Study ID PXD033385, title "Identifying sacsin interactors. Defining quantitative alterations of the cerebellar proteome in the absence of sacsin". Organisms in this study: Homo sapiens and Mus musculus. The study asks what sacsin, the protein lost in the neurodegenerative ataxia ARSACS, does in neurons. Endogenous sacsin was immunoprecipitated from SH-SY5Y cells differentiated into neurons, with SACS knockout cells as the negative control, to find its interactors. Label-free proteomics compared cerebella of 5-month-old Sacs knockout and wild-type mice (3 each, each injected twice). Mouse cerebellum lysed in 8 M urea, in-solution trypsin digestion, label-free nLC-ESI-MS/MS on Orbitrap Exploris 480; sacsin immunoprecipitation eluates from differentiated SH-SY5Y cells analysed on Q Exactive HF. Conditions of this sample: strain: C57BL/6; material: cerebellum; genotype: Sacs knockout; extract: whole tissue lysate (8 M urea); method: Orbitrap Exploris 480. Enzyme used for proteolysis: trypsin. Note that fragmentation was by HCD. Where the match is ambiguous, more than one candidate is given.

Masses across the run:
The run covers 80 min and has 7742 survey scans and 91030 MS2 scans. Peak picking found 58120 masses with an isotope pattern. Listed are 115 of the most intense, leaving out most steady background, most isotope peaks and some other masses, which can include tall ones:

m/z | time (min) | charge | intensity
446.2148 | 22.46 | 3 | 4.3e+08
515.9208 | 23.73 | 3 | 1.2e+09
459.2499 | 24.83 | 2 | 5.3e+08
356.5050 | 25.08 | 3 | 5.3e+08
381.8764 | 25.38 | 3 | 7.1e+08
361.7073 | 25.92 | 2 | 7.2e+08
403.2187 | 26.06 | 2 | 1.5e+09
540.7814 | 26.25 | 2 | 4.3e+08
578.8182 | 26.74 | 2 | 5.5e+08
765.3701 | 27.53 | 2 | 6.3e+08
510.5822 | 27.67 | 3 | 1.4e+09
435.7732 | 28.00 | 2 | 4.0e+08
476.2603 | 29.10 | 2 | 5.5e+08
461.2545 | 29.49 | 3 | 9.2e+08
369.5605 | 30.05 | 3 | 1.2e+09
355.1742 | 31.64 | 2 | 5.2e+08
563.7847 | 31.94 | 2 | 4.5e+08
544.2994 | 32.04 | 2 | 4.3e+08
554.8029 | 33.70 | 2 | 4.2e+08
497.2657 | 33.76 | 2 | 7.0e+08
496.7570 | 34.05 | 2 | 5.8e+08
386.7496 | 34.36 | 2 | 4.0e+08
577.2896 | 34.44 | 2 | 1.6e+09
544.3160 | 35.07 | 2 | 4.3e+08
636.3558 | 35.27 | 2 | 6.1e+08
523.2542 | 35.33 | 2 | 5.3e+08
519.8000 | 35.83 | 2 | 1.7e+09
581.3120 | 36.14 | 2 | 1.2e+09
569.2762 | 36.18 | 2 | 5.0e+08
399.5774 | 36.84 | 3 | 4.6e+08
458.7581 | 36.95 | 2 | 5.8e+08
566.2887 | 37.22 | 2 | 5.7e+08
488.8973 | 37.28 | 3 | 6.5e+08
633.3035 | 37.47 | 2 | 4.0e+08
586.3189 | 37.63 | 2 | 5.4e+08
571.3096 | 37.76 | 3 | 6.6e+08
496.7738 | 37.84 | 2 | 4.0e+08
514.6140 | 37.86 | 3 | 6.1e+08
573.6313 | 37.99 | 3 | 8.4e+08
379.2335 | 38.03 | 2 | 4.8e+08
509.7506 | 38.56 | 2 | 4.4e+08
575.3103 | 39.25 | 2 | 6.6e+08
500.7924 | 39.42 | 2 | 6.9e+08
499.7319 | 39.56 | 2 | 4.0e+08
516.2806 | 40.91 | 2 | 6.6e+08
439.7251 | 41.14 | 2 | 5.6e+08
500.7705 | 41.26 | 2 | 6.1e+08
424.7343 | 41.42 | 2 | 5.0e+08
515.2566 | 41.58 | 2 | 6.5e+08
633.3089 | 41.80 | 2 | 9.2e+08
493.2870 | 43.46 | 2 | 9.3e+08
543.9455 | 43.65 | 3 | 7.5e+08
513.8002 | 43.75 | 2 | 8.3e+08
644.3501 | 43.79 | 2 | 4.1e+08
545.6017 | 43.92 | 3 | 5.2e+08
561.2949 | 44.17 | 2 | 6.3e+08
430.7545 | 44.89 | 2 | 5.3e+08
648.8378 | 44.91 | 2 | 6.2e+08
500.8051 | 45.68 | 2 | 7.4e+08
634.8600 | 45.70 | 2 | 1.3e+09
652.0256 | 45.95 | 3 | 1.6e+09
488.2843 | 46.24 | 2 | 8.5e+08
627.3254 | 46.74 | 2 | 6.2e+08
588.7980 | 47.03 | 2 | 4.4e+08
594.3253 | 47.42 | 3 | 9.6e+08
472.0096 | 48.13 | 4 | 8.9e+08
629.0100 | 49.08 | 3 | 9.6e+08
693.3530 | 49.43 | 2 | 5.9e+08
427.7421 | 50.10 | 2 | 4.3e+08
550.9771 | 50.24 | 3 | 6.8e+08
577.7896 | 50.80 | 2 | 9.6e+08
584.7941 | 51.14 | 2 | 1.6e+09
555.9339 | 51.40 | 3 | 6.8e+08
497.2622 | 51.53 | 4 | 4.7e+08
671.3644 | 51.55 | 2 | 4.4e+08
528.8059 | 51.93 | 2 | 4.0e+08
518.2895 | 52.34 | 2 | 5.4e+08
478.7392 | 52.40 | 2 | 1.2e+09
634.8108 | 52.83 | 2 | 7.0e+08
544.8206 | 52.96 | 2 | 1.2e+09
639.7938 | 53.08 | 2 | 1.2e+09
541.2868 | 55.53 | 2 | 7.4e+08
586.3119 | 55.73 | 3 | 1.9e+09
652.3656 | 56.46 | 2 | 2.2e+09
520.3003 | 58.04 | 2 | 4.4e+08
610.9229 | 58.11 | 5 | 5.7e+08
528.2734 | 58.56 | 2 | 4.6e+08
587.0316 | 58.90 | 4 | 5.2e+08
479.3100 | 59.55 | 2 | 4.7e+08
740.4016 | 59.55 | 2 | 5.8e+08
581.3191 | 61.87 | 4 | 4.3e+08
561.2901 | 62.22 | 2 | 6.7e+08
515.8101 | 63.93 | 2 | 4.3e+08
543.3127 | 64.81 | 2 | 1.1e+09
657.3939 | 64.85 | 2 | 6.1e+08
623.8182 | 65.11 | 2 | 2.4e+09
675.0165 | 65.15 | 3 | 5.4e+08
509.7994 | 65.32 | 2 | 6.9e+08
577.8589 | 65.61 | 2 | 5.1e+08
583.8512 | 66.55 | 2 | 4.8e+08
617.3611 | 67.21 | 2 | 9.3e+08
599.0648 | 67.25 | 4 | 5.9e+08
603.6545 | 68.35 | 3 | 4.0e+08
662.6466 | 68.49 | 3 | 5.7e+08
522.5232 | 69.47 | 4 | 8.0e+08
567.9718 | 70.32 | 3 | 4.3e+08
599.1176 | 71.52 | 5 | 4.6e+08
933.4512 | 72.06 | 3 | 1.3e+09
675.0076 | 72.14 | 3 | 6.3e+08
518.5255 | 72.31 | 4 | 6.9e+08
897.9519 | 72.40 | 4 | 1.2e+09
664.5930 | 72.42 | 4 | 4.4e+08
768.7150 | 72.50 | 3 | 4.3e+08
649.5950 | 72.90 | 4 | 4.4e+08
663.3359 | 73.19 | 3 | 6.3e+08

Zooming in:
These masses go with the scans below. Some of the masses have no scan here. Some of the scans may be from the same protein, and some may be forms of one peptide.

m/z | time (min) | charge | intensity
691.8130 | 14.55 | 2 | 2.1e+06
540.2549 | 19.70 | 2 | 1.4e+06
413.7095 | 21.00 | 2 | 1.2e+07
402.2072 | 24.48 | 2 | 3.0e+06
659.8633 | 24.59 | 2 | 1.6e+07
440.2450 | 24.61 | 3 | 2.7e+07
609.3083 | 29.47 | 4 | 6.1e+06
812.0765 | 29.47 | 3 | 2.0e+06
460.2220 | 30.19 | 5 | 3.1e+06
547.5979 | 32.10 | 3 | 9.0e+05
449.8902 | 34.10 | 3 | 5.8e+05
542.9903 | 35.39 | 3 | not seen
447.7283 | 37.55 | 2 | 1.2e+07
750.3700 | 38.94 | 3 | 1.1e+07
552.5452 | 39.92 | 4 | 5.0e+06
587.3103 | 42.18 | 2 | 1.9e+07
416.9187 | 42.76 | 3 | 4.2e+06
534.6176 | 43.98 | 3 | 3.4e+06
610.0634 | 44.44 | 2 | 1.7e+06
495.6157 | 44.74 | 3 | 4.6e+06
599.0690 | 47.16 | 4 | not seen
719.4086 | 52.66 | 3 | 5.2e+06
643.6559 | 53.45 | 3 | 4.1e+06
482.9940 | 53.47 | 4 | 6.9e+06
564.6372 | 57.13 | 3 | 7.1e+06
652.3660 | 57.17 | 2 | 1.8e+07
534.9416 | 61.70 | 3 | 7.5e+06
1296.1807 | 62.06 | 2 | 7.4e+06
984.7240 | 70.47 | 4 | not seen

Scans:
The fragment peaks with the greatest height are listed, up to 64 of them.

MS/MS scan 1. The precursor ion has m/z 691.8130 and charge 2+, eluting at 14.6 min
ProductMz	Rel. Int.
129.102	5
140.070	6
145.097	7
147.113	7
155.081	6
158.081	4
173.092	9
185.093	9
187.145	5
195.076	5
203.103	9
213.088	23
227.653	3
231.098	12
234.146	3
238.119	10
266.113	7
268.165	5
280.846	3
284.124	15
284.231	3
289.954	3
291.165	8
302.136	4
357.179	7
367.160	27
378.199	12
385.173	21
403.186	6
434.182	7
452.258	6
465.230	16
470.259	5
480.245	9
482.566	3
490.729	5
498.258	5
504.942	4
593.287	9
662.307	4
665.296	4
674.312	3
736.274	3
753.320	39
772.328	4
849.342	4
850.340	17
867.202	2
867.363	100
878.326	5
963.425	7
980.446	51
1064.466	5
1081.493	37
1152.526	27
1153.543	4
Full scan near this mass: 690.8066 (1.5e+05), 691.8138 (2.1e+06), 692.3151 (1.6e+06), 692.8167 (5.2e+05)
Candidates, best first: {"ETATLNC[Carbamidomethyl]QSSGSK": "very strong"}
Source protein: Cell adhesion molecule 3 (Cadm3, Q99N28)
Peak assignments:
y(1)-H2O 129.102
internal-TA-CO 145.097
y(1) 147.113
internal-TA-H2O 155.081
internal-TA 173.092
a(2) 203.103
b(2)-H2O 213.088
b(2) 231.098
y(2) 234.146
b(3)-H2O 284.124
y(3) 291.165
b(3) 302.136
y(4) 378.199
b(4)-H2O 385.173
b(4) 403.186
y(8)++ 434.182
y(5) 465.230
y(9)++ 490.729
b(5)-H2O 498.258
y(6) 593.287
y(7) 753.320
b(7)-H2O 772.328
y(8)-H2O 849.342
y(8)-NH3 850.340
y(8) 867.363
y(9)-NH3 963.425
y(9) 980.446
y(10)-NH3 1064.466
y(10) 1081.493
y(11) 1152.526

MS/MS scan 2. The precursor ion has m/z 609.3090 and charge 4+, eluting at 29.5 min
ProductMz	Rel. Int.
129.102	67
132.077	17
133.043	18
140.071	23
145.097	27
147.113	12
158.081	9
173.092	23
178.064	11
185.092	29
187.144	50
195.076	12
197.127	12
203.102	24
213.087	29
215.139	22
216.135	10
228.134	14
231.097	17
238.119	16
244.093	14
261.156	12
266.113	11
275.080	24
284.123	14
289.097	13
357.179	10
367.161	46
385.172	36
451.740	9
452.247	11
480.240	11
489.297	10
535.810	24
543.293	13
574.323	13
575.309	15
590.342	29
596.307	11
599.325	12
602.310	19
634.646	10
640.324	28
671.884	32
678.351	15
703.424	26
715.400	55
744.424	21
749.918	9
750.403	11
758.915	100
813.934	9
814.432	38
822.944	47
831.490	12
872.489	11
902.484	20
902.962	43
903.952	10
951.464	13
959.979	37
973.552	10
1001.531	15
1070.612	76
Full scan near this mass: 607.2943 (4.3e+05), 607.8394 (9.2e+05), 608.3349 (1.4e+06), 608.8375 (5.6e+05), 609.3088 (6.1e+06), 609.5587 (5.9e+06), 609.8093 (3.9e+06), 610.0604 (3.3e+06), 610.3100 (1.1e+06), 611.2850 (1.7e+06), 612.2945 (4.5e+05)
Against scan 1, this peptide measures about 1051.60 Da heavier. The peaks in common include scan 1's b(2) and y(1). Moved by the same mass, divided by the ion's charge: that scan's y(8)++ to 959.979 (y(17)++ here).
Candidates, best first: {"ETATLNC[Carbamidomethyl]QSSGSKPAAQLTWRK": "very strong"}
Source protein: Cell adhesion molecule 3 (Cadm3, Q99N28)
Peak assignments:
y(1)-H2O 129.102
C(cam) immonium 133.043
internal-TA-CO 145.097
y(1) 147.113
internal-TA 173.092
internal-TL-CO 187.144
internal-TL-H2O 197.127
a(2) 203.102
b(2)-H2O 213.087
internal-TL 215.139
internal-SK 216.135
internal-LN 228.134
b(2) 231.097
internal-NC[Carbamidomethyl] 275.080
b(3)-H2O 284.123
internal-C[Carbamidomethyl]Q 289.097
b(4)-H2O 385.172
y(3) 489.297
y(9)++ 535.810
y(4) 590.342
y(16)+++ 602.310
y(17)+++ 640.324
y(12)++ 671.884
y(5) 703.424
y(13)++ 715.400
y(14)-H2O++ 749.918
y(14)-NH3++ 750.403
y(14)++ 758.915
y(15)-H2O++ 813.934
y(15)-NH3++ 814.432
y(15)++ 822.944
y(6) 831.490
y(16)++ 902.962
y(17)-NH3++ 951.464
y(17)++ 959.979
y(8) 973.552
y(9) 1070.612

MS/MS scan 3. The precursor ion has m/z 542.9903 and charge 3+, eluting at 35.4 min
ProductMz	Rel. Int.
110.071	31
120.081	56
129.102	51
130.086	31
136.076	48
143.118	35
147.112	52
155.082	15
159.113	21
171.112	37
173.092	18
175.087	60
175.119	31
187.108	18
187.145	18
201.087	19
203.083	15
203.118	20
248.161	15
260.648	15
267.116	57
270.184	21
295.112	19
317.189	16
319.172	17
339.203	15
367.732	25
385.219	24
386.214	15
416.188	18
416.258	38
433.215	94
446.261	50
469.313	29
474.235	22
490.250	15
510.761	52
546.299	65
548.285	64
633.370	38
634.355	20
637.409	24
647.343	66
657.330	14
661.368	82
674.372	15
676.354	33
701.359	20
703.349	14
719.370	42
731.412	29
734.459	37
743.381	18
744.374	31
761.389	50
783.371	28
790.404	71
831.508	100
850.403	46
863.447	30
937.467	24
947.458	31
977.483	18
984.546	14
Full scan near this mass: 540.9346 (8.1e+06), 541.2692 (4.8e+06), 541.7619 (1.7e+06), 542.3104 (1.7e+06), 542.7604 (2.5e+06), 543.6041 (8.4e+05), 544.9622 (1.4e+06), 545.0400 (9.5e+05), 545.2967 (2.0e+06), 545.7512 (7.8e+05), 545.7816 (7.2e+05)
Candidates, best first: {"VSTLGPLQPPPAPPKK": "strong"}
Source protein: Liprin-alpha 4 (Ppfia4, B8QI36)
Peak assignments:
y(1)-H2O 129.102
y(1)-NH3 130.086
y(1) 147.112
a(2) 159.113
b(2) 187.108
y(7)++ 367.732
y(8)++ 416.258
y(4) 469.313
y(6) 637.409
y(7) 734.459
y(8) 831.508

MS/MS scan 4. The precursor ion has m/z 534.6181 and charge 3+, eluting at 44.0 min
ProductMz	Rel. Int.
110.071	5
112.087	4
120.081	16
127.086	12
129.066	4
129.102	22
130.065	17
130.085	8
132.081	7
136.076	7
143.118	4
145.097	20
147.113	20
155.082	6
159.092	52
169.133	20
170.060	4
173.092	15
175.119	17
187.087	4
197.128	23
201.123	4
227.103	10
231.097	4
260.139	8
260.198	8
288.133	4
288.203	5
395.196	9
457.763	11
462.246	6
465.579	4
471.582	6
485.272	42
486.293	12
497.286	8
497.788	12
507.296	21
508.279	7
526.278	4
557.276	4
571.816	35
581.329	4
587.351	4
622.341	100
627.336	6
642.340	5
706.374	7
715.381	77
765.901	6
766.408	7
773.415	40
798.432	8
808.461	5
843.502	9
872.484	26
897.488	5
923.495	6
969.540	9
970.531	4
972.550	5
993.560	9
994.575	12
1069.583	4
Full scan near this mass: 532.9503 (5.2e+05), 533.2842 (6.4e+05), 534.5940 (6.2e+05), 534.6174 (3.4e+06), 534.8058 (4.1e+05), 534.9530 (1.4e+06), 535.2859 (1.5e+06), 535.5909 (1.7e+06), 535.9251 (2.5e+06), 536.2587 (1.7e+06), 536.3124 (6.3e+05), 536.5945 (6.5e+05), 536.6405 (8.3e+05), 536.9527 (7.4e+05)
Candidates, best first: {"ATWTEVVQINRER": "very strong"}
Source protein: Dual specificity calcium/calmodulin-dependent 3',5'-cyclic nucleotide phosphodiesterase 1C (Pde1c, Q64338)
Peak assignments:
R-NH3 immonium 112.087
a(2) 145.097
b(2)-H2O 155.082
W immonium 159.092
b(2) 173.092
y(1) 175.119
internal-TE 231.097
internal-TW-CO 260.139
internal-TW 288.133
y(7)++ 457.763
y(8)++ 507.296
y(4)-NH3 557.276
y(9)++ 571.816
y(10)++ 622.341
y(11)-H2O++ 706.374
y(11)++ 715.381
y(12)++ 765.901
y(12)++ isotope 766.408
y(7)-NH3 897.488

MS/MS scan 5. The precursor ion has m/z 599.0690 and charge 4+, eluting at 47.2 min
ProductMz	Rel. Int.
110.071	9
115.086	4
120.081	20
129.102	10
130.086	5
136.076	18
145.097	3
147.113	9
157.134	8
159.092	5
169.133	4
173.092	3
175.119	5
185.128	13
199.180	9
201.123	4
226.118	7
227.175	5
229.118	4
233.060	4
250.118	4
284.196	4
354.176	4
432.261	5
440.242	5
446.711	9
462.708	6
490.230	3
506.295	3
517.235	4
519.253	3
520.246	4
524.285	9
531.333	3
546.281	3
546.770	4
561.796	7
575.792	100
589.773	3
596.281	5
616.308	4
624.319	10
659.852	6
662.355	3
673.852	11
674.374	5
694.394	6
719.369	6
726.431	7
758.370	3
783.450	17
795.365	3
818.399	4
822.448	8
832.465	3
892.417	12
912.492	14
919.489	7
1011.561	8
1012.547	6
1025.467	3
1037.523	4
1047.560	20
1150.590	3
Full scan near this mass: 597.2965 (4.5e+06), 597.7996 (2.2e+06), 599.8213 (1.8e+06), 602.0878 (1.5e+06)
Candidates, best first: {"LLLHC[Carbamidomethyl]EGRGNPVPQQYVWVK": "strong"}
Source protein: Cell adhesion molecule 3 (Cadm3, Q99N28)
Peak assignments:
H immonium 110.071
y(1)-H2O 129.102
y(1)-NH3 130.086
Y immonium 136.076
y(1) 147.113
W immonium 159.092
a(2) 199.180
internal-PQ 226.118
b(2) 227.175
internal-PQQ 354.176
y(3) 432.261
internal-QQYV 519.253
y(8)++ 524.285
y(4) 531.333
b(10)++ 575.792
internal-PQQYV 616.308
b(11)++ 624.319
b(12)++ 673.852
y(5) 694.394
y(6) 822.448
y(8) 1047.560
b(10) 1150.590

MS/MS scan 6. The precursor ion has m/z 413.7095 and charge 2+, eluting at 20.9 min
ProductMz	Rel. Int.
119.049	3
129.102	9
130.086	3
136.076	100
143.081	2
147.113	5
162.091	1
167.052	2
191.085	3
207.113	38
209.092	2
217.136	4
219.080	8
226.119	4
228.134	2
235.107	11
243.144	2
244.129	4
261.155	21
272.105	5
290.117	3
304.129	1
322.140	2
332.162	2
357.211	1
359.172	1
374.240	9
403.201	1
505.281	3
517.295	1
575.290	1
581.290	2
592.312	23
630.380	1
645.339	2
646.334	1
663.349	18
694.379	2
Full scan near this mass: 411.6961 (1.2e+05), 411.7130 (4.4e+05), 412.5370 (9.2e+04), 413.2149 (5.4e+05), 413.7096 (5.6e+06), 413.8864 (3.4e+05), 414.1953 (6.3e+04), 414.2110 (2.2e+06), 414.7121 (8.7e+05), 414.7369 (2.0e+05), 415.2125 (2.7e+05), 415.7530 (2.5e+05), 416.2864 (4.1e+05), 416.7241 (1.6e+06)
Candidates, best first: {"YASMINK": "very strong"}
Source protein: NADH dehydrogenase [ubiquinone] 1 alpha subcomplex subunit 3 (Ndufa3, Q9CQ91)
Peak assignments:
y(1)-H2O 129.102
y(1)-NH3 130.086
Y immonium 136.076
y(1) 147.113
internal-SM-CO 191.085
a(2) 207.113
internal-SM 219.080
internal-IN 228.134
b(2) 235.107
y(2)-H2O 243.144
y(2)-NH3 244.129
y(2) 261.155
internal-ASM-H2O 272.105
internal-ASM 290.117
b(3)-H2O 304.129
b(3) 322.140
internal-SMI 332.162
y(3)-NH3 357.211
internal-MIN 359.172
y(3) 374.240
internal-ASMI 403.201
y(4) 505.281
y(5)-NH3 575.290
y(5) 592.312
y(6)-H2O 645.339
y(6) 663.349

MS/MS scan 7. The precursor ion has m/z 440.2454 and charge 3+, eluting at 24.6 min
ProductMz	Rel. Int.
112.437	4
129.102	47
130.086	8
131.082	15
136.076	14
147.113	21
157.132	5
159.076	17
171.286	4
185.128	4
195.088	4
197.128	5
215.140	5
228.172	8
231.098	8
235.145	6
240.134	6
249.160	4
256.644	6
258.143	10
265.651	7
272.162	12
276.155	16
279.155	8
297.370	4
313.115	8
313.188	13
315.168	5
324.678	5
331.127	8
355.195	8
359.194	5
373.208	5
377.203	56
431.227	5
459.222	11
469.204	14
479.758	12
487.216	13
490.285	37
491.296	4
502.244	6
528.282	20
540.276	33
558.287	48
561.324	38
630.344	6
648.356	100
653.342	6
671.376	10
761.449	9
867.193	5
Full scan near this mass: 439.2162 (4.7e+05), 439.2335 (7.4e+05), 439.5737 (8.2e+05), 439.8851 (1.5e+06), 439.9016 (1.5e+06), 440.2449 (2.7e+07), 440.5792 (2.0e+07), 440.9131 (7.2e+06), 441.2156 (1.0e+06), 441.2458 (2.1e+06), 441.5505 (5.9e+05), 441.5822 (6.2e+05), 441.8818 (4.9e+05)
Candidates, best first: {"VKGDGTISAITEK": "very strong"}
Source protein: Sodium- and chloride-dependent GABA transporter 3 (Slc6a11, P31650)
Peak assignments:
y(1)-H2O 129.102
y(1)-NH3 130.086
internal-GT-CO 131.082
y(1) 147.113
internal-AI-CO 157.132
internal-GT 159.076
internal-AI 185.128
internal-TI-H2O 197.128
internal-TI 215.140
b(2) 228.172
internal-TE 231.098
y(2)-H2O 258.143
y(5)-H2O++ 272.162
y(2) 276.155
y(6)++ 324.678
internal-GDGT 331.127
y(3)-H2O 359.194
internal-TISA 373.208
y(3) 377.203
y(4) 490.285
b(6)-H2O 540.276
b(6) 558.287
y(5) 561.324
y(6)-H2O 630.344
y(6) 648.356
b(7) 671.376
y(7) 761.449

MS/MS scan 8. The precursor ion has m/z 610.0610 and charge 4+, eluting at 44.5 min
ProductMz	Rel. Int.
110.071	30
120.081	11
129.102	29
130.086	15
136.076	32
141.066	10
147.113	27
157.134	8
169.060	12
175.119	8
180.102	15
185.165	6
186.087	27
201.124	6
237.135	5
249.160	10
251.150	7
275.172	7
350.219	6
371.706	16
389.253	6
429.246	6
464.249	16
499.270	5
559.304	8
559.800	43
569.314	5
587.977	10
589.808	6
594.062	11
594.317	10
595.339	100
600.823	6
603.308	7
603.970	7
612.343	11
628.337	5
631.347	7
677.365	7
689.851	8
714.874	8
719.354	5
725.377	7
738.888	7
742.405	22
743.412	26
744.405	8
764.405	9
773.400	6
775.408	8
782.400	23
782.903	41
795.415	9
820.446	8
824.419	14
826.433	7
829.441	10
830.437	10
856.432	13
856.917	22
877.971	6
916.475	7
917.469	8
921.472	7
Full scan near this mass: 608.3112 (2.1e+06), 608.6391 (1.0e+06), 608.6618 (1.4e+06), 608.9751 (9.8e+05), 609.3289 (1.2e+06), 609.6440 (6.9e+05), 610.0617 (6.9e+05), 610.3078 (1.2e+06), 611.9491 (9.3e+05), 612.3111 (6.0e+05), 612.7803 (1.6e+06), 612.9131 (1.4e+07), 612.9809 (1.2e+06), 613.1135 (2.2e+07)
Candidates, best first: unassigned

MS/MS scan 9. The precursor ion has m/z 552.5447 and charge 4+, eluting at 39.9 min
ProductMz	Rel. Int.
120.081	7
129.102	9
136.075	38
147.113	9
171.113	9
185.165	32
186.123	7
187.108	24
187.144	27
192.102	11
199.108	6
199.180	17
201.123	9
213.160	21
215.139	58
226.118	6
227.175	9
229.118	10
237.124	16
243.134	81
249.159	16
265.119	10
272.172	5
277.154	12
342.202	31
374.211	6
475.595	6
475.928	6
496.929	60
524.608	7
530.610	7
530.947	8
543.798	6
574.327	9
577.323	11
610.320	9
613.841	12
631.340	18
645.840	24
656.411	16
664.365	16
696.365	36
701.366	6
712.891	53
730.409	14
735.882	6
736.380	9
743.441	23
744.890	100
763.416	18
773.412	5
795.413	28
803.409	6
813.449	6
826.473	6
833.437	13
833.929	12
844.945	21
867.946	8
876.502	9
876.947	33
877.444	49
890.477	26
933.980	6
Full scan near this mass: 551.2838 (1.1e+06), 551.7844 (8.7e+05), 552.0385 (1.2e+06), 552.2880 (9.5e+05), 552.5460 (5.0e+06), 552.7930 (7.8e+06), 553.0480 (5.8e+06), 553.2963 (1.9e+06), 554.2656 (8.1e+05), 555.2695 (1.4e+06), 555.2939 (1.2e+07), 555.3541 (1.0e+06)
Candidates, best first: {"IEVLYTPTAM[Oxidation]IRPEPAHPR": "very strong"}
Source protein: Cell adhesion molecule 3 (Cadm3, Q99N28)
Peak assignments:
Y immonium 136.075
internal-TP-CO 171.113
internal-VL-CO 185.165
internal-TP 199.108
internal-EV-CO 201.123
internal-VL 213.160
a(2) 215.139
internal-EV 229.118
internal-YT-CO 237.124
b(2) 243.134
internal-LY-CO 249.159
internal-YT 265.119
y(2) 272.172
internal-LY 277.154
b(3) 342.202
y(13)+++ 496.929
y(14)+++ 530.610
y(14)+++ isotope 530.947
y(5) 577.323
y(10)++ 610.320
y(11)-CH4SO++ 613.841
y(11)++ 645.840
y(12)-CH4SO++ 664.365
y(12)++ 696.365
y(13)-CH4SO++ 712.891
y(13)-H2O++ 735.882
y(13)-NH3++ 736.380
y(13)++ 744.890
y(14)-CH4SO++ 763.416
y(14)++ 795.413
y(7) 803.409
y(15)-CH4SO++ 844.945
y(15)-H2O++ 867.946
y(15)++ 876.947
y(15)++ isotope 877.444

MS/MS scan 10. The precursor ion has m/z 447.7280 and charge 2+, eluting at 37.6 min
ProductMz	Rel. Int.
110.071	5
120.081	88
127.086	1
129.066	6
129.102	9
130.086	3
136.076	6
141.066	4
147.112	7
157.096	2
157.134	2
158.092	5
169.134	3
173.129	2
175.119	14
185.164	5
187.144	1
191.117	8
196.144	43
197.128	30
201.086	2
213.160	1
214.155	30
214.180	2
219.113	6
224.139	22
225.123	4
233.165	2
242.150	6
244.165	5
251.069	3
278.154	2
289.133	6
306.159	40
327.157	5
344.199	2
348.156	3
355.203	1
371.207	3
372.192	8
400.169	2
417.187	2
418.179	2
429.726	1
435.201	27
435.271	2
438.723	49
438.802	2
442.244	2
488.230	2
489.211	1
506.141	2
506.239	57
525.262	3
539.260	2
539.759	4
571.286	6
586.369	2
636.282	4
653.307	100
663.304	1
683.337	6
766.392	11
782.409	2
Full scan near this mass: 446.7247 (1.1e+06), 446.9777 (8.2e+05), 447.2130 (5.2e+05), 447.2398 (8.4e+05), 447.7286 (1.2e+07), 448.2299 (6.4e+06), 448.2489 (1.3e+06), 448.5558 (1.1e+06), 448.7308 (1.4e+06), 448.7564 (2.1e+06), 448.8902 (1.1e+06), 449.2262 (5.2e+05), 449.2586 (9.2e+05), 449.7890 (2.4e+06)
Candidates, best first: {"QLFAEMR": "very strong"}
Source protein: Dystrobrevin alpha (Dtna, Q9D2N4)
Peak assignments:
F immonium 120.081
y(1)-NH3 158.092
y(1) 175.119
internal-FA-CO 191.117
internal-AE 201.086
a(2) 214.155
internal-FA 219.113
b(2)-H2O 224.139
b(2)-NH3 225.123
b(2) 242.150
y(2)-NH3 289.133
y(2) 306.159
y(5)++ 327.157
internal-FAE 348.156
b(3)-H2O 371.207
b(3)-NH3 372.192
y(3)-H2O 417.187
y(3)-NH3 418.179
y(3) 435.201
parent-H2O++ 438.723
b(4)-H2O 442.244
y(4)-H2O 488.230
y(4)-NH3 489.211
y(4) 506.239
b(5)-H2O 571.286
y(5)-NH3 636.282
y(5) 653.307
y(6) 766.392

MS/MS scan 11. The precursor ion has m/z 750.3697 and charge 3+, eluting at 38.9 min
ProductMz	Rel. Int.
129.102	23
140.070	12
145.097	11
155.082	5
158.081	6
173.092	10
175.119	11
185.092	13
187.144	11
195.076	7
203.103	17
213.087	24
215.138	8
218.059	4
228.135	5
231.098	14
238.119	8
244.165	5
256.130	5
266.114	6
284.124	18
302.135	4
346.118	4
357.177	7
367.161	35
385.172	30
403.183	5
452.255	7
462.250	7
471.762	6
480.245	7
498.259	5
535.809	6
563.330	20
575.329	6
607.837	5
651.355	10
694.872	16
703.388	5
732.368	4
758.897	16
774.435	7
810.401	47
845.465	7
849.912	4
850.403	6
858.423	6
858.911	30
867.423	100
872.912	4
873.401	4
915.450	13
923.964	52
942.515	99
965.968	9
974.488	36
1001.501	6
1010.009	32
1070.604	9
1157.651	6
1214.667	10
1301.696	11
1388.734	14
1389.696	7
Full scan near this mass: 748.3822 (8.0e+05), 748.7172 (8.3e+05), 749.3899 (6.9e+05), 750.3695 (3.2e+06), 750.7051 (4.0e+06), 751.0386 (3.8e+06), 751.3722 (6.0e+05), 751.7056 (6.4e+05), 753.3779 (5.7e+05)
Compared with scan 2, the neutral mass is about 185.12 Da lighter. The peaks in common include scan 2's b(2). Shifted by that mass, divided by the ion's charge: scan 2's y(16)++ to 810.401 (y(15)++ here), y(17)++ to 867.423 (y(16)++ here).
Candidates, best first: {"ETATLNCQSSGSKPAAQLTWR": "very strong"}
Source protein: Cell adhesion molecule 3 (Cadm3, Q99N28)
Peak assignments:
internal-TA-CO 145.097
internal-TA-H2O 155.082
internal-TA 173.092
y(1) 175.119
internal-TL-CO 187.144
a(2) 203.103
b(2)-H2O 213.087
internal-TL 215.138
internal-NC 218.059
internal-LN 228.135
b(2) 231.098
b(3)-H2O 284.124
b(3) 302.135
internal-NCQ 346.118
b(4)-H2O 385.172
b(4) 403.183
y(3) 462.250
y(8)++ 471.762
b(5)-H2O 498.259
y(9)++ 535.809
y(4) 575.329
y(11)++ 607.837
y(12)++ 651.355
y(13)++ 694.872
y(5) 703.388
y(14)++ 758.897
y(15)++ 810.401
y(7) 845.465
y(16)-H2O++ 858.423
y(16)-NH3++ 858.911
y(16)++ 867.423
y(17)-NH3++ 915.450
y(17)++ 923.964
y(8) 942.515
y(18)-NH3++ 965.968
y(18)++ 974.488
y(19)-NH3++ 1001.501
y(19)++ 1010.009
y(9) 1070.604
y(10) 1157.651
y(11) 1214.667
y(12) 1301.696
y(13) 1388.734

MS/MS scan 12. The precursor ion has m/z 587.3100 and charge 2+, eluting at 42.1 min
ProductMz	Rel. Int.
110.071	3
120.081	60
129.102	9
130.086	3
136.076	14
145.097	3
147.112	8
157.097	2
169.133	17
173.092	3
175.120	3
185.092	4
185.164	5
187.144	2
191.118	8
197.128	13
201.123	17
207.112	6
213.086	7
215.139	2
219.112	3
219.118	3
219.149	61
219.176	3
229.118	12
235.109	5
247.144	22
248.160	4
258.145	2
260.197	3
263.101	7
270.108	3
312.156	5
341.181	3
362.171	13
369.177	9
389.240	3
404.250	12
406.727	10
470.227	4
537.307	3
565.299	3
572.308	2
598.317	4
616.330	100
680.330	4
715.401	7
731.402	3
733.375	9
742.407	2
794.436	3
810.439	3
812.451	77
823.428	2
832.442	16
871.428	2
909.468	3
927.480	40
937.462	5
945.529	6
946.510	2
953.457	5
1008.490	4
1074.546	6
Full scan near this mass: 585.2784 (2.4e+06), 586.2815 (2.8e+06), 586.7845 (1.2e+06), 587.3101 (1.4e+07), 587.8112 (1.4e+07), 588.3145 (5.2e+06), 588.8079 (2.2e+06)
Candidates, best first: {"VFDPVPDGVTK": "very strong"}
Source protein: ATP-dependent RNA helicase A (Dhx9, O70133)
Peak assignments:
F immonium 120.081
y(1)-H2O 129.102
y(1)-NH3 130.086
y(1) 147.112
internal-GV 157.097
internal-PV-CO 169.133
internal-DP-CO 185.092
internal-PV 197.128
internal-VT 201.123
internal-DP 213.086
a(2) 219.149
internal-FD-CO 235.109
b(2) 247.144
y(2) 248.160
internal-GVT 258.145
internal-FD 263.101
internal-PDG 270.108
internal-DPV 312.156
b(3) 362.171
internal-VPDG 369.177
y(4) 404.250
y(8)++ 406.727
internal-PDGVT 470.227
internal-PVPDGV 565.299
y(6)-H2O 598.317
y(6) 616.330
y(7) 715.401
y(8)-H2O 794.436
y(8) 812.451
y(9)-H2O 909.468
y(9) 927.480
y(10) 1074.546

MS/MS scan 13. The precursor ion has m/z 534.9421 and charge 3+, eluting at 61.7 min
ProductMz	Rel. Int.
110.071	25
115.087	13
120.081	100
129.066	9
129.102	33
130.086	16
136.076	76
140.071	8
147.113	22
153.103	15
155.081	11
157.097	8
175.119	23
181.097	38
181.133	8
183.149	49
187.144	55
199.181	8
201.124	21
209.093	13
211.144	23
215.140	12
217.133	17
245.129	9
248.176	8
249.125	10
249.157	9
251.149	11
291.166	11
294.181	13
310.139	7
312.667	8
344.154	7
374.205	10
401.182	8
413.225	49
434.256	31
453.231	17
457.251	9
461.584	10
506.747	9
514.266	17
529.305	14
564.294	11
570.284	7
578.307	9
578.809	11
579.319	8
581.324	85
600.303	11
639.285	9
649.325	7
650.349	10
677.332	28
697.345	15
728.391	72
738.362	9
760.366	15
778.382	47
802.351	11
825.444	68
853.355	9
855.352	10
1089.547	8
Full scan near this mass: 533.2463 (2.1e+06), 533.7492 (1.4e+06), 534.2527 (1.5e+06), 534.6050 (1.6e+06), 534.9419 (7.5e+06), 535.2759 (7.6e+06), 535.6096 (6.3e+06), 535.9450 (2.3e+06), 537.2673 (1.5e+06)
Candidates, best first: {"GYT[Dehydrated]PIYTPFFMRK": "strong"}
Source protein: Serine--tRNA ligase, cytoplasmic (Sars1, P26638)
Peak assignments:
F immonium 120.081
y(1)-H2O 129.102
y(1)-NH3 130.086
Y immonium 136.076
y(1) 147.113
internal-T[Dehydrated]P-CO 153.103
internal-T[Dehydrated]P 181.097
internal-PI-CO 183.149
internal-PI 211.144
internal-PF-CO 217.133
internal-PF 245.129
y(4)++ 291.166
internal-T[Dehydrated]PI 294.181
internal-PIY 374.205
b(4) 401.182
y(6)++ 413.225
y(3) 434.256
y(11)+++ 461.584
b(5) 514.266
y(4)-NH3 564.294
y(4) 581.324
y(10)++ 650.349
b(6) 677.332
y(5) 728.391
b(7)-H2O 760.366
b(7) 778.382
y(6) 825.444
y(8) 1089.547

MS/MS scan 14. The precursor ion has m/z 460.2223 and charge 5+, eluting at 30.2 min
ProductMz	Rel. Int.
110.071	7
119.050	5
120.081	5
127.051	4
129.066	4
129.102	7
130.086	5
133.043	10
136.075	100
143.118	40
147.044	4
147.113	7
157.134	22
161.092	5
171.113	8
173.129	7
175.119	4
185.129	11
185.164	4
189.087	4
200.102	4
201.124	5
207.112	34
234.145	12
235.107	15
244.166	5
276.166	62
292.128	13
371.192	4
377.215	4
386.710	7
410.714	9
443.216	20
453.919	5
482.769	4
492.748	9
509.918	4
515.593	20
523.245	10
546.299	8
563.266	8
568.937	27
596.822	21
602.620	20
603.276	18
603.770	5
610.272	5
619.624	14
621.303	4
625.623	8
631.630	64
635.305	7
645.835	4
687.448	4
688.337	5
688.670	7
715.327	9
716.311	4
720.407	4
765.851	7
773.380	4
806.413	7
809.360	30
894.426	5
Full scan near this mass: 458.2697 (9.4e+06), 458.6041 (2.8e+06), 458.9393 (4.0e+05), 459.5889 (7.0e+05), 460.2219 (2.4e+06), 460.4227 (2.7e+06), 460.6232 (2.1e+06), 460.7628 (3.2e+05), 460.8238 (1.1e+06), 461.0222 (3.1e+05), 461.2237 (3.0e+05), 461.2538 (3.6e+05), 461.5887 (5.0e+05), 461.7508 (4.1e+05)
Candidates, best first: {"YAGLSTC[Carbamidomethyl]FRQEVGSHGRDTR": "very strong"}
Source protein: Serine--tRNA ligase, cytoplasmic (Sars1, P26638)
Peak assignments:
H immonium 110.071
F immonium 120.081
internal-AG 129.066
C(cam) immonium 133.043
Y immonium 136.075
internal-GL-CO 143.118
internal-ST-CO 161.092
internal-GL 171.113
internal-LS-CO 173.129
y(1) 175.119
internal-ST 189.087
internal-LS 201.124
a(2) 207.112
b(2) 235.107
y(2) 276.166
b(3) 292.128
y(6)++ 371.192
y(8)++ 443.216
y(9)++ 492.748
y(13)+++ 515.593
y(14)+++ 568.937
y(15)+++ 602.620
y(11)++ 621.303
y(16)+++ 631.630
y(18)+++ 688.337
y(18)+++ isotope 688.670
y(15)-H2O++ 894.426

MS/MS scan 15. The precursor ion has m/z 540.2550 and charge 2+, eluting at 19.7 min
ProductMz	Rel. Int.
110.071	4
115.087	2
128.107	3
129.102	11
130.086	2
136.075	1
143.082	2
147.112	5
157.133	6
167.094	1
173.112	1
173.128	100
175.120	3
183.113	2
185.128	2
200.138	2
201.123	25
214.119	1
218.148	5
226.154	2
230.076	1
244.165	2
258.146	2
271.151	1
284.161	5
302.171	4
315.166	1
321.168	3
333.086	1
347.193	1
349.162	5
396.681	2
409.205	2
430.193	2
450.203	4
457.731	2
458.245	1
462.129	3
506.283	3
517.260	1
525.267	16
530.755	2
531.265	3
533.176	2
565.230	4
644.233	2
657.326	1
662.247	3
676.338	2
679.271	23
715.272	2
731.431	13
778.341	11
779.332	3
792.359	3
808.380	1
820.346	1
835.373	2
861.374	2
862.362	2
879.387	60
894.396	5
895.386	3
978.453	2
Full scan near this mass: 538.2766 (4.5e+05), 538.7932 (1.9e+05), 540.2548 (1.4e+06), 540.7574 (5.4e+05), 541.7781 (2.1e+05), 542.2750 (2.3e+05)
Candidates, best first: {"TVTVNDCEAK": "very strong"}
Source protein: Sodium- and chloride-dependent GABA transporter 3 (Slc6a11, P31650)
Peak assignments:
y(1)-H2O 129.102
y(1)-NH3 130.086
y(1) 147.112
a(2) 173.128
b(2)-H2O 183.113
y(2)-H2O 200.138
b(2) 201.123
internal-VN 214.119
y(2) 218.148
internal-ND 230.076
b(3)-H2O 284.161
b(3) 302.171
internal-TVN 315.166
internal-NDC 333.086
y(3) 347.193
internal-TVND 430.193
y(4) 450.203
internal-NDCE 462.129
y(5) 565.230
y(6)-NH3 662.247
y(6) 679.271
y(7) 778.341
y(8)-H2O 861.374
b(8) 862.362
y(8) 879.387
y(9) 978.453

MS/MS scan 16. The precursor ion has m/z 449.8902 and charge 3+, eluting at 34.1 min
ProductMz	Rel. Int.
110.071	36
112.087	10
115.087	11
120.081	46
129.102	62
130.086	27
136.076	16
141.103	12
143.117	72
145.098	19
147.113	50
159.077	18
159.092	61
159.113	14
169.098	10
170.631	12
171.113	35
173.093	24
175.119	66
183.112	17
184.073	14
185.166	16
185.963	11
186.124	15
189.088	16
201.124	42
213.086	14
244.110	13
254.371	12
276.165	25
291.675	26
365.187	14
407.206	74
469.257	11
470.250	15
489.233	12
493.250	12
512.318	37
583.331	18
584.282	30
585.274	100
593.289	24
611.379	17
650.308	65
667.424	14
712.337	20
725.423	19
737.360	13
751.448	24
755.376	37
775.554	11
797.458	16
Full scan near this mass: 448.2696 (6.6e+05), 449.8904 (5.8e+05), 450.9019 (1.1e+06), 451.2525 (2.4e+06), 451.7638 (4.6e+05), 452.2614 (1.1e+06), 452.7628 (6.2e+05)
Candidates, best first: {"ARQGGDLGWMTR": "very strong"}
Source protein: Peptidyl-prolyl cis-trans isomerase NIMA-interacting 4 (Pin4, Q9CWW6)
Peak assignments:
R-NH3 immonium 112.087
W immonium 159.092
y(1) 175.119
y(2) 276.165
y(3) 407.206
b(5) 470.250
b(6) 585.274
y(4) 593.289
y(5) 650.308
b(8)-H2O 737.360
b(8) 755.376

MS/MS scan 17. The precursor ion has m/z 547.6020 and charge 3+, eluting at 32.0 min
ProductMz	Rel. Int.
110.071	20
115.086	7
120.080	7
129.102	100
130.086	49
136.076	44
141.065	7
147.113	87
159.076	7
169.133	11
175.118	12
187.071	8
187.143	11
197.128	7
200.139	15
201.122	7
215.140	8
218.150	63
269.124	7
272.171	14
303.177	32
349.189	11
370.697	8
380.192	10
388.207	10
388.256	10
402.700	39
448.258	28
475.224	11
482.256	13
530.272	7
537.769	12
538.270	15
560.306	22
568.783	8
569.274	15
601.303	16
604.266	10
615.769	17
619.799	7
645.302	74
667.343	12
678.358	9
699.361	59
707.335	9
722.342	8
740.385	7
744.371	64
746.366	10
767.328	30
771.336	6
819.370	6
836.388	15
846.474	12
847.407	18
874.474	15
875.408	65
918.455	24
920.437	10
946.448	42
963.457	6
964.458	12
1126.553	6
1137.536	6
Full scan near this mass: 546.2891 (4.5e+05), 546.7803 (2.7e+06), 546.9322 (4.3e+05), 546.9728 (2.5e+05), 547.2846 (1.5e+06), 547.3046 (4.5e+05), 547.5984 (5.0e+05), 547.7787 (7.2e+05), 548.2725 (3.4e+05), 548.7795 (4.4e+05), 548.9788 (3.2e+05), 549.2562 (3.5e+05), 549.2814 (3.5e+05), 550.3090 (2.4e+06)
Candidates, best first: {"SGYTRIPVYEGDQR": "strong"}
Source protein: Metal transporter CNNM1 (Cnnm1, Q0GA42)
Peak assignments:
Y immonium 136.076
y(1) 175.118
y(2) 303.177
b(7)++ 388.207
y(4) 475.224
y(5) 604.266
y(11)++ 667.343
b(6) 678.358
y(6) 767.328
b(8) 874.474
y(8) 963.457
Likely co-fragmented peptide: ERLMDVMAK [z=2] - y(1) 147.113, y(2) 218.150, y(3) 349.189, y(4) 448.258, b(4) 530.272, b(5) 645.302, b(6) 744.371, b(7) 875.408, b(8) 946.448

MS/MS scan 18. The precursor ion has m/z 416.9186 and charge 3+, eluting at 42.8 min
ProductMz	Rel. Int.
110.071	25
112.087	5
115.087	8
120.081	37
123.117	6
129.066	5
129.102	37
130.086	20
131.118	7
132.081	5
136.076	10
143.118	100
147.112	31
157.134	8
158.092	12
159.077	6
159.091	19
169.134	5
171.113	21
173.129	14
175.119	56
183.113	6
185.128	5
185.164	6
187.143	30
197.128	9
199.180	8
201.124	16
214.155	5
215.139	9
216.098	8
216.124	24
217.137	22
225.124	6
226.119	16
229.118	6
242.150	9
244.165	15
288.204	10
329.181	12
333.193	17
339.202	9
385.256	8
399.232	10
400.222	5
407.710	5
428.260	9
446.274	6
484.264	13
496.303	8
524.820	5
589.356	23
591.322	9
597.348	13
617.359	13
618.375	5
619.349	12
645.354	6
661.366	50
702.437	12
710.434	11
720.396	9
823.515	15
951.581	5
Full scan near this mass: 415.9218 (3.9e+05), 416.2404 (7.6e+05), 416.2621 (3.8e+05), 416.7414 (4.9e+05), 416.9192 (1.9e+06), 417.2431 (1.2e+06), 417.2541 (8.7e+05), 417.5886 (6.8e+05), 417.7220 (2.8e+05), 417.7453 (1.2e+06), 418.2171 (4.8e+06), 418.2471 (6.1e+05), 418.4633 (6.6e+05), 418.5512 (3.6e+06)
Candidates, best first: {"ISPQLLLATHR": "very strong"}
Source protein: Metal transporter CNNM1 (Cnnm1, Q0GA42)
Peak assignments:
H immonium 110.071
R-NH3 immonium 112.087
y(1)-NH3 158.092
a(2) 173.129
y(1) 175.119
b(2)-H2O 183.113
b(2) 201.124
internal-PQL 339.202
y(4) 484.264
y(9)++ 524.820
y(5) 597.348
y(6) 710.434
y(7) 823.515
y(8) 951.581

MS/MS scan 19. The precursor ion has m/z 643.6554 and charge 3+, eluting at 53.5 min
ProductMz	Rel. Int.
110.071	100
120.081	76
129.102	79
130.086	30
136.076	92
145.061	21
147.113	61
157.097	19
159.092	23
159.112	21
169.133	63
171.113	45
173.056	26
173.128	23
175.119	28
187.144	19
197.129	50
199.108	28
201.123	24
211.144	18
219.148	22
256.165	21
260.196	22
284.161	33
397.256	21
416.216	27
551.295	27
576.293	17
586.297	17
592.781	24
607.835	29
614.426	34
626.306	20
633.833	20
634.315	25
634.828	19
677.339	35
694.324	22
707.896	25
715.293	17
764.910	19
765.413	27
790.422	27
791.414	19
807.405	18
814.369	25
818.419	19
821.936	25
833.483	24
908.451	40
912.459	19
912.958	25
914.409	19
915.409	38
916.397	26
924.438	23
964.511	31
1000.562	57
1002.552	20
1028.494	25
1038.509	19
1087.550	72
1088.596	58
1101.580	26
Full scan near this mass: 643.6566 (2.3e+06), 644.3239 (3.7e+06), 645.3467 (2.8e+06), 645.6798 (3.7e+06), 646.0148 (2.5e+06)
Candidates, best first: {"DGNNNSILHMWHLHLK": "very strong"}
Source protein: DmX-like protein 2 (Dmxl2, Q8BPN8)
Peak assignments:
H immonium 110.071
y(1)-H2O 129.102
y(1)-NH3 130.086
a(2) 145.061
y(1) 147.113
W immonium 159.092
b(2) 173.056
y(2) 260.196
y(3) 397.256
y(8)++ 551.295
y(9)++ 607.835
y(11)++ 707.896
b(7) 715.293
y(12)++ 764.910
y(12)++ isotope 765.413
y(13)++ 821.936
y(6) 833.483
y(7) 964.511
y(8) 1101.580

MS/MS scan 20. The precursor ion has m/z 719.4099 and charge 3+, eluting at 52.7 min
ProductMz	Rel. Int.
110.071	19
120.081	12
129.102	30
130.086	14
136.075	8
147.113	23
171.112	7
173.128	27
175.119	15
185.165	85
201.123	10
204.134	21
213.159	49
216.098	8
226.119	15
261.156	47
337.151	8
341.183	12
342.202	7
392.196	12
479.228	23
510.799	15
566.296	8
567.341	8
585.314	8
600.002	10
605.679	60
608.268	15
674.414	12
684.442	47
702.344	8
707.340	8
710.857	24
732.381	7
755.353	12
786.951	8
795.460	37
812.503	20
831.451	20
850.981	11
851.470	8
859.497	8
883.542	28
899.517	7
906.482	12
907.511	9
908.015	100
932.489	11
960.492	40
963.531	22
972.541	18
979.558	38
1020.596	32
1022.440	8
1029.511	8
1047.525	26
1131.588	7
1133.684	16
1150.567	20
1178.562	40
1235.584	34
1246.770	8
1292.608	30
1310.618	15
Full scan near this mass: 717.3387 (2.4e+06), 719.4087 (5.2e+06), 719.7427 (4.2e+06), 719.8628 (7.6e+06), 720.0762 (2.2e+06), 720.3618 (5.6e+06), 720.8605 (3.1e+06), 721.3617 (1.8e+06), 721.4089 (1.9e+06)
Candidates, best first: {"LVEPQNQTLLHAQPIVSIR": "very strong"}
Source protein: Amyloid beta precursor protein binding family B member 1 (Apbb1, Q9QXJ1)
Peak assignments:
H immonium 110.071
internal-SI-CO 173.128
y(1) 175.119
a(2) 185.165
internal-SI 201.123
b(2) 213.159
internal-PQ 226.119
b(3) 342.202
y(9)++ 510.799
y(10)++ 567.341
y(16)+++ 605.679
y(12)++ 674.414
y(6) 684.442
y(14)-NH3++ 786.951
y(14)++ 795.460
y(7) 812.503
y(15)-NH3++ 850.981
y(15)++ 859.497
y(8) 883.542
y(16)-NH3++ 899.517
y(16)++ 908.015
y(17)-H2O++ 963.531
y(17)++ 972.541
y(9) 1020.596
y(10) 1133.684
y(11) 1246.770
Likely co-fragmented peptide: FLREWVESMGGK [z=2] - y(1) 147.113, y(2) 204.134, y(3) 261.156, y(4) 392.196, y(5) 479.228, y(6) 608.268, y(7) 707.340, b(5) 732.381, b(6) 831.451, b(7) 960.492, b(8) 1047.525, b(9) 1178.562, b(10) 1235.584, b(11) 1292.608

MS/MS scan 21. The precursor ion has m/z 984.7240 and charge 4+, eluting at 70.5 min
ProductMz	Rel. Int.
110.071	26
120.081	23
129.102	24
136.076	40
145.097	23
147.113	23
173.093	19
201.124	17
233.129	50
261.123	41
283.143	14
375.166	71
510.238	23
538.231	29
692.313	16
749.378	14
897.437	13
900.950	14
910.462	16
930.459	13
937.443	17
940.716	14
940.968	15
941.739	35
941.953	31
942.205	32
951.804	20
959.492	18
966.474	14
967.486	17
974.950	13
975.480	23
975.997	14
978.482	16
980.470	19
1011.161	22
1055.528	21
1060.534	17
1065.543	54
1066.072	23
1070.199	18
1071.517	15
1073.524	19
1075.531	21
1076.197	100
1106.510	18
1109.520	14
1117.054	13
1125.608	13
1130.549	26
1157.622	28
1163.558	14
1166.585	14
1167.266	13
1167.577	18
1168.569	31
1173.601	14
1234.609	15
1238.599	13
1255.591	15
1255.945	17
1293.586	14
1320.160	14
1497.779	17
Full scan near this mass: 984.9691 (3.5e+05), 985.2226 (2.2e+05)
Candidates, best first: {"ATPYNYPVPVRDDGNM[Oxidation]PDVPSHPQDPLGPSLDW[Dioxidation]LK": "very weak"}
Source protein: NADH dehydrogenase [ubiquinone] 1 alpha subcomplex subunit 3 (Ndufa3, Q9CQ91), if the peptide is right
Peak assignments:
H immonium 110.071
y(1)-H2O 129.102
Y immonium 136.076
a(2) 145.097
y(1) 147.113
b(2) 173.093
internal-PYN 375.166
internal-PYNY 538.231
b(6)-H2O 692.313
y(13)++ 749.378
y(16)-H2O++ 900.950
y(8)-NH3 930.459
y(17)++ 959.492
y(26)+++ 978.482
parent-NH3++++ 980.470
y(19)++ 1065.543
y(29)+++ 1076.197
y(30)+++ 1130.549
y(10) 1157.622
y(31)+++ 1168.569
y(13) 1497.779

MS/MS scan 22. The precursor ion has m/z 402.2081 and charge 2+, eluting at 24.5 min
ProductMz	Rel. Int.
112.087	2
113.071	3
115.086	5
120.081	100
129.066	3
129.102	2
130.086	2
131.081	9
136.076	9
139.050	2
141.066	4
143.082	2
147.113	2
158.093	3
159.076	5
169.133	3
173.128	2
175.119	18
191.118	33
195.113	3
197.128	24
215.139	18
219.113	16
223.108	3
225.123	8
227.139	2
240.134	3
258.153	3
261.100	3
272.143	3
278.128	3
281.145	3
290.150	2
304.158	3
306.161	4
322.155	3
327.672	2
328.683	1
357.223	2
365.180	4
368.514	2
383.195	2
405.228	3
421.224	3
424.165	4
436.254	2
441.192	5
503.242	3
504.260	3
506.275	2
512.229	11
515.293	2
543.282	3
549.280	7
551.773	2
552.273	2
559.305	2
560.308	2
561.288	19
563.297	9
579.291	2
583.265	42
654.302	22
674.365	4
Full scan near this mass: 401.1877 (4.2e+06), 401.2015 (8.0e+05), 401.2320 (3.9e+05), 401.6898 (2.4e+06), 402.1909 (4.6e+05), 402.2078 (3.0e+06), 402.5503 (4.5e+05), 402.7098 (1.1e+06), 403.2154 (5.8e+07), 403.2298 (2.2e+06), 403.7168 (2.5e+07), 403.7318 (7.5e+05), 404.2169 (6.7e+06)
Candidates, best first: no reliable match

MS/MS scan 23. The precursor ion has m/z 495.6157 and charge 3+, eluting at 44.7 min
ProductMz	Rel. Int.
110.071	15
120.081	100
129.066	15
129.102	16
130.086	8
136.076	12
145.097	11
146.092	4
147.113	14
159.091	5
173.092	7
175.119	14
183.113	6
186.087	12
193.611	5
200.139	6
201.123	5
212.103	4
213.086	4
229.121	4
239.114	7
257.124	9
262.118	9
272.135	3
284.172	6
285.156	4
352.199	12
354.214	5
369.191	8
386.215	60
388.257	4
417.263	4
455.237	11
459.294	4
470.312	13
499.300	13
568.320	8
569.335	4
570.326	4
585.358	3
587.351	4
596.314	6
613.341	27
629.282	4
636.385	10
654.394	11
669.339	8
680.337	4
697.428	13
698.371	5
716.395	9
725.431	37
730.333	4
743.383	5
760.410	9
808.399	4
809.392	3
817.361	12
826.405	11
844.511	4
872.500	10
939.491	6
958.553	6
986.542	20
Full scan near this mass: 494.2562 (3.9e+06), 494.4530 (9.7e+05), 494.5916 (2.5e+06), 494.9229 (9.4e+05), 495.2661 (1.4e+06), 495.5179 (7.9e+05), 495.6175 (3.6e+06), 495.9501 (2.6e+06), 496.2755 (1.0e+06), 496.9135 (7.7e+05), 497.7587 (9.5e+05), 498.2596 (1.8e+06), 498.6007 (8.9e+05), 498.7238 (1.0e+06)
Candidates, best first: {"TRVLPSAFNIPNR": "very strong"}
Source protein: DmX-like protein 2 (Dmxl2, Q8BPN8)
Peak assignments:
F immonium 120.081
y(1) 175.119
y(3)++ 193.611
internal-PN 212.103
internal-FN 262.118
y(2)-NH3 272.135
b(7)-H2O++ 354.214
y(3)-NH3 369.191
y(3) 386.215
b(4) 470.312
y(4) 499.300
y(5)-NH3 596.314
y(5) 613.341
b(6)-H2O 636.385
b(6) 654.394
b(7) 725.431
y(6)-NH3 743.383
y(6) 760.410
b(8) 872.500
a(9) 958.553
b(9) 986.542

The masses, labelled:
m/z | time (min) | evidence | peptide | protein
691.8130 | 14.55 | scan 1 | ETATLNC[Carbamidomethyl]QSSGSK | Cadm3
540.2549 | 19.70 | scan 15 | TVTVNDCEAK | Slc6a11
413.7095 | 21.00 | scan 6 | YASMINK | Ndufa3
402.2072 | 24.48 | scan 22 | unknown | -
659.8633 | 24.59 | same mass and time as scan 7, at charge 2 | VKGDGTISAITEK | Slc6a11
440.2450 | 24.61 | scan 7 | VKGDGTISAITEK | Slc6a11
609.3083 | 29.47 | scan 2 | ETATLNC[Carbamidomethyl]QSSGSKPAAQLTWRK | Cadm3
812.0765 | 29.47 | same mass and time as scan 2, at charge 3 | ETATLNC[Carbamidomethyl]QSSGSKPAAQLTWRK | Cadm3
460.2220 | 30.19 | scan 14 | YAGLSTC[Carbamidomethyl]FRQEVGSHGRDTR | Sars1
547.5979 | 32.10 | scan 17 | SGYTRIPVYEGDQR | Cnnm1
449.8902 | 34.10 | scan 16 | ARQGGDLGWMTR | Pin4
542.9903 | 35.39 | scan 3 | VSTLGPLQPPPAPPKK | Ppfia4
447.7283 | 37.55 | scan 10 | QLFAEMR | Dtna
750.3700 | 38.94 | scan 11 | ETATLNCQSSGSKPAAQLTWR | Cadm3
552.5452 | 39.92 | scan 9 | IEVLYTPTAM[Oxidation]IRPEPAHPR | Cadm3
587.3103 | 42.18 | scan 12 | VFDPVPDGVTK | Dhx9
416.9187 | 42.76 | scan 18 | ISPQLLLATHR | Cnnm1
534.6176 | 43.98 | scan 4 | ATWTEVVQINRER | Pde1c
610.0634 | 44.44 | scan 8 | unknown | -
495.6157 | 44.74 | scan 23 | TRVLPSAFNIPNR | Dmxl2
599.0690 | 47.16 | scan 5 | LLLHC[Carbamidomethyl]EGRGNPVPQQYVWVK | Cadm3
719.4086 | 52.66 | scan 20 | LVEPQNQTLLHAQPIVSIR | Apbb1
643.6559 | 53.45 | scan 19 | DGNNNSILHMWHLHLK | Dmxl2
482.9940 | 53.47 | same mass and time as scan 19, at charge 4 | DGNNNSILHMWHLHLK | Dmxl2
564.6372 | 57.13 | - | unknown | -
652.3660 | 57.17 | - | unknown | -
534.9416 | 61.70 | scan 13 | GYT[Dehydrated]PIYTPFFMRK | Sars1
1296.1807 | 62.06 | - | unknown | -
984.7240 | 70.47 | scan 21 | ATPYNYPVPVRDDGNM[Oxidation]PDVPSHPQDPLGPSLDW[Dioxidation]LK (only a guess) | Ndufa3, if the peptide is right

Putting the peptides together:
- Scans 1, 2, 5, 9 and 11: 5 peptides of Cell adhesion molecule 3 (Cadm3, Q99N28). These scans cover residues 144-165, 225-243 and 248-267 of its 396 residues.
- Scans 7 and 15: 2 peptides of Sodium- and chloride-dependent GABA transporter 3 (Slc6a11, P31650). These scans cover residues 601-623 of its 627 residues.
- Scans 13 and 14: 2 peptides of Serine--tRNA ligase, cytoplasmic (Sars1, P26638). These scans cover residues 219-231 and 294-313 of its 512 residues.
- Scans 17 and 18: 2 peptides of Metal transporter CNNM1 (Cnnm1, Q0GA42). These scans cover residues 459-472 and 605-615 of its 951 residues.
- Scans 19 and 23: 2 peptides of DmX-like protein 2 (Dmxl2, Q8BPN8). These scans cover residues 901-916 and 3015-3027 of its 3032 residues.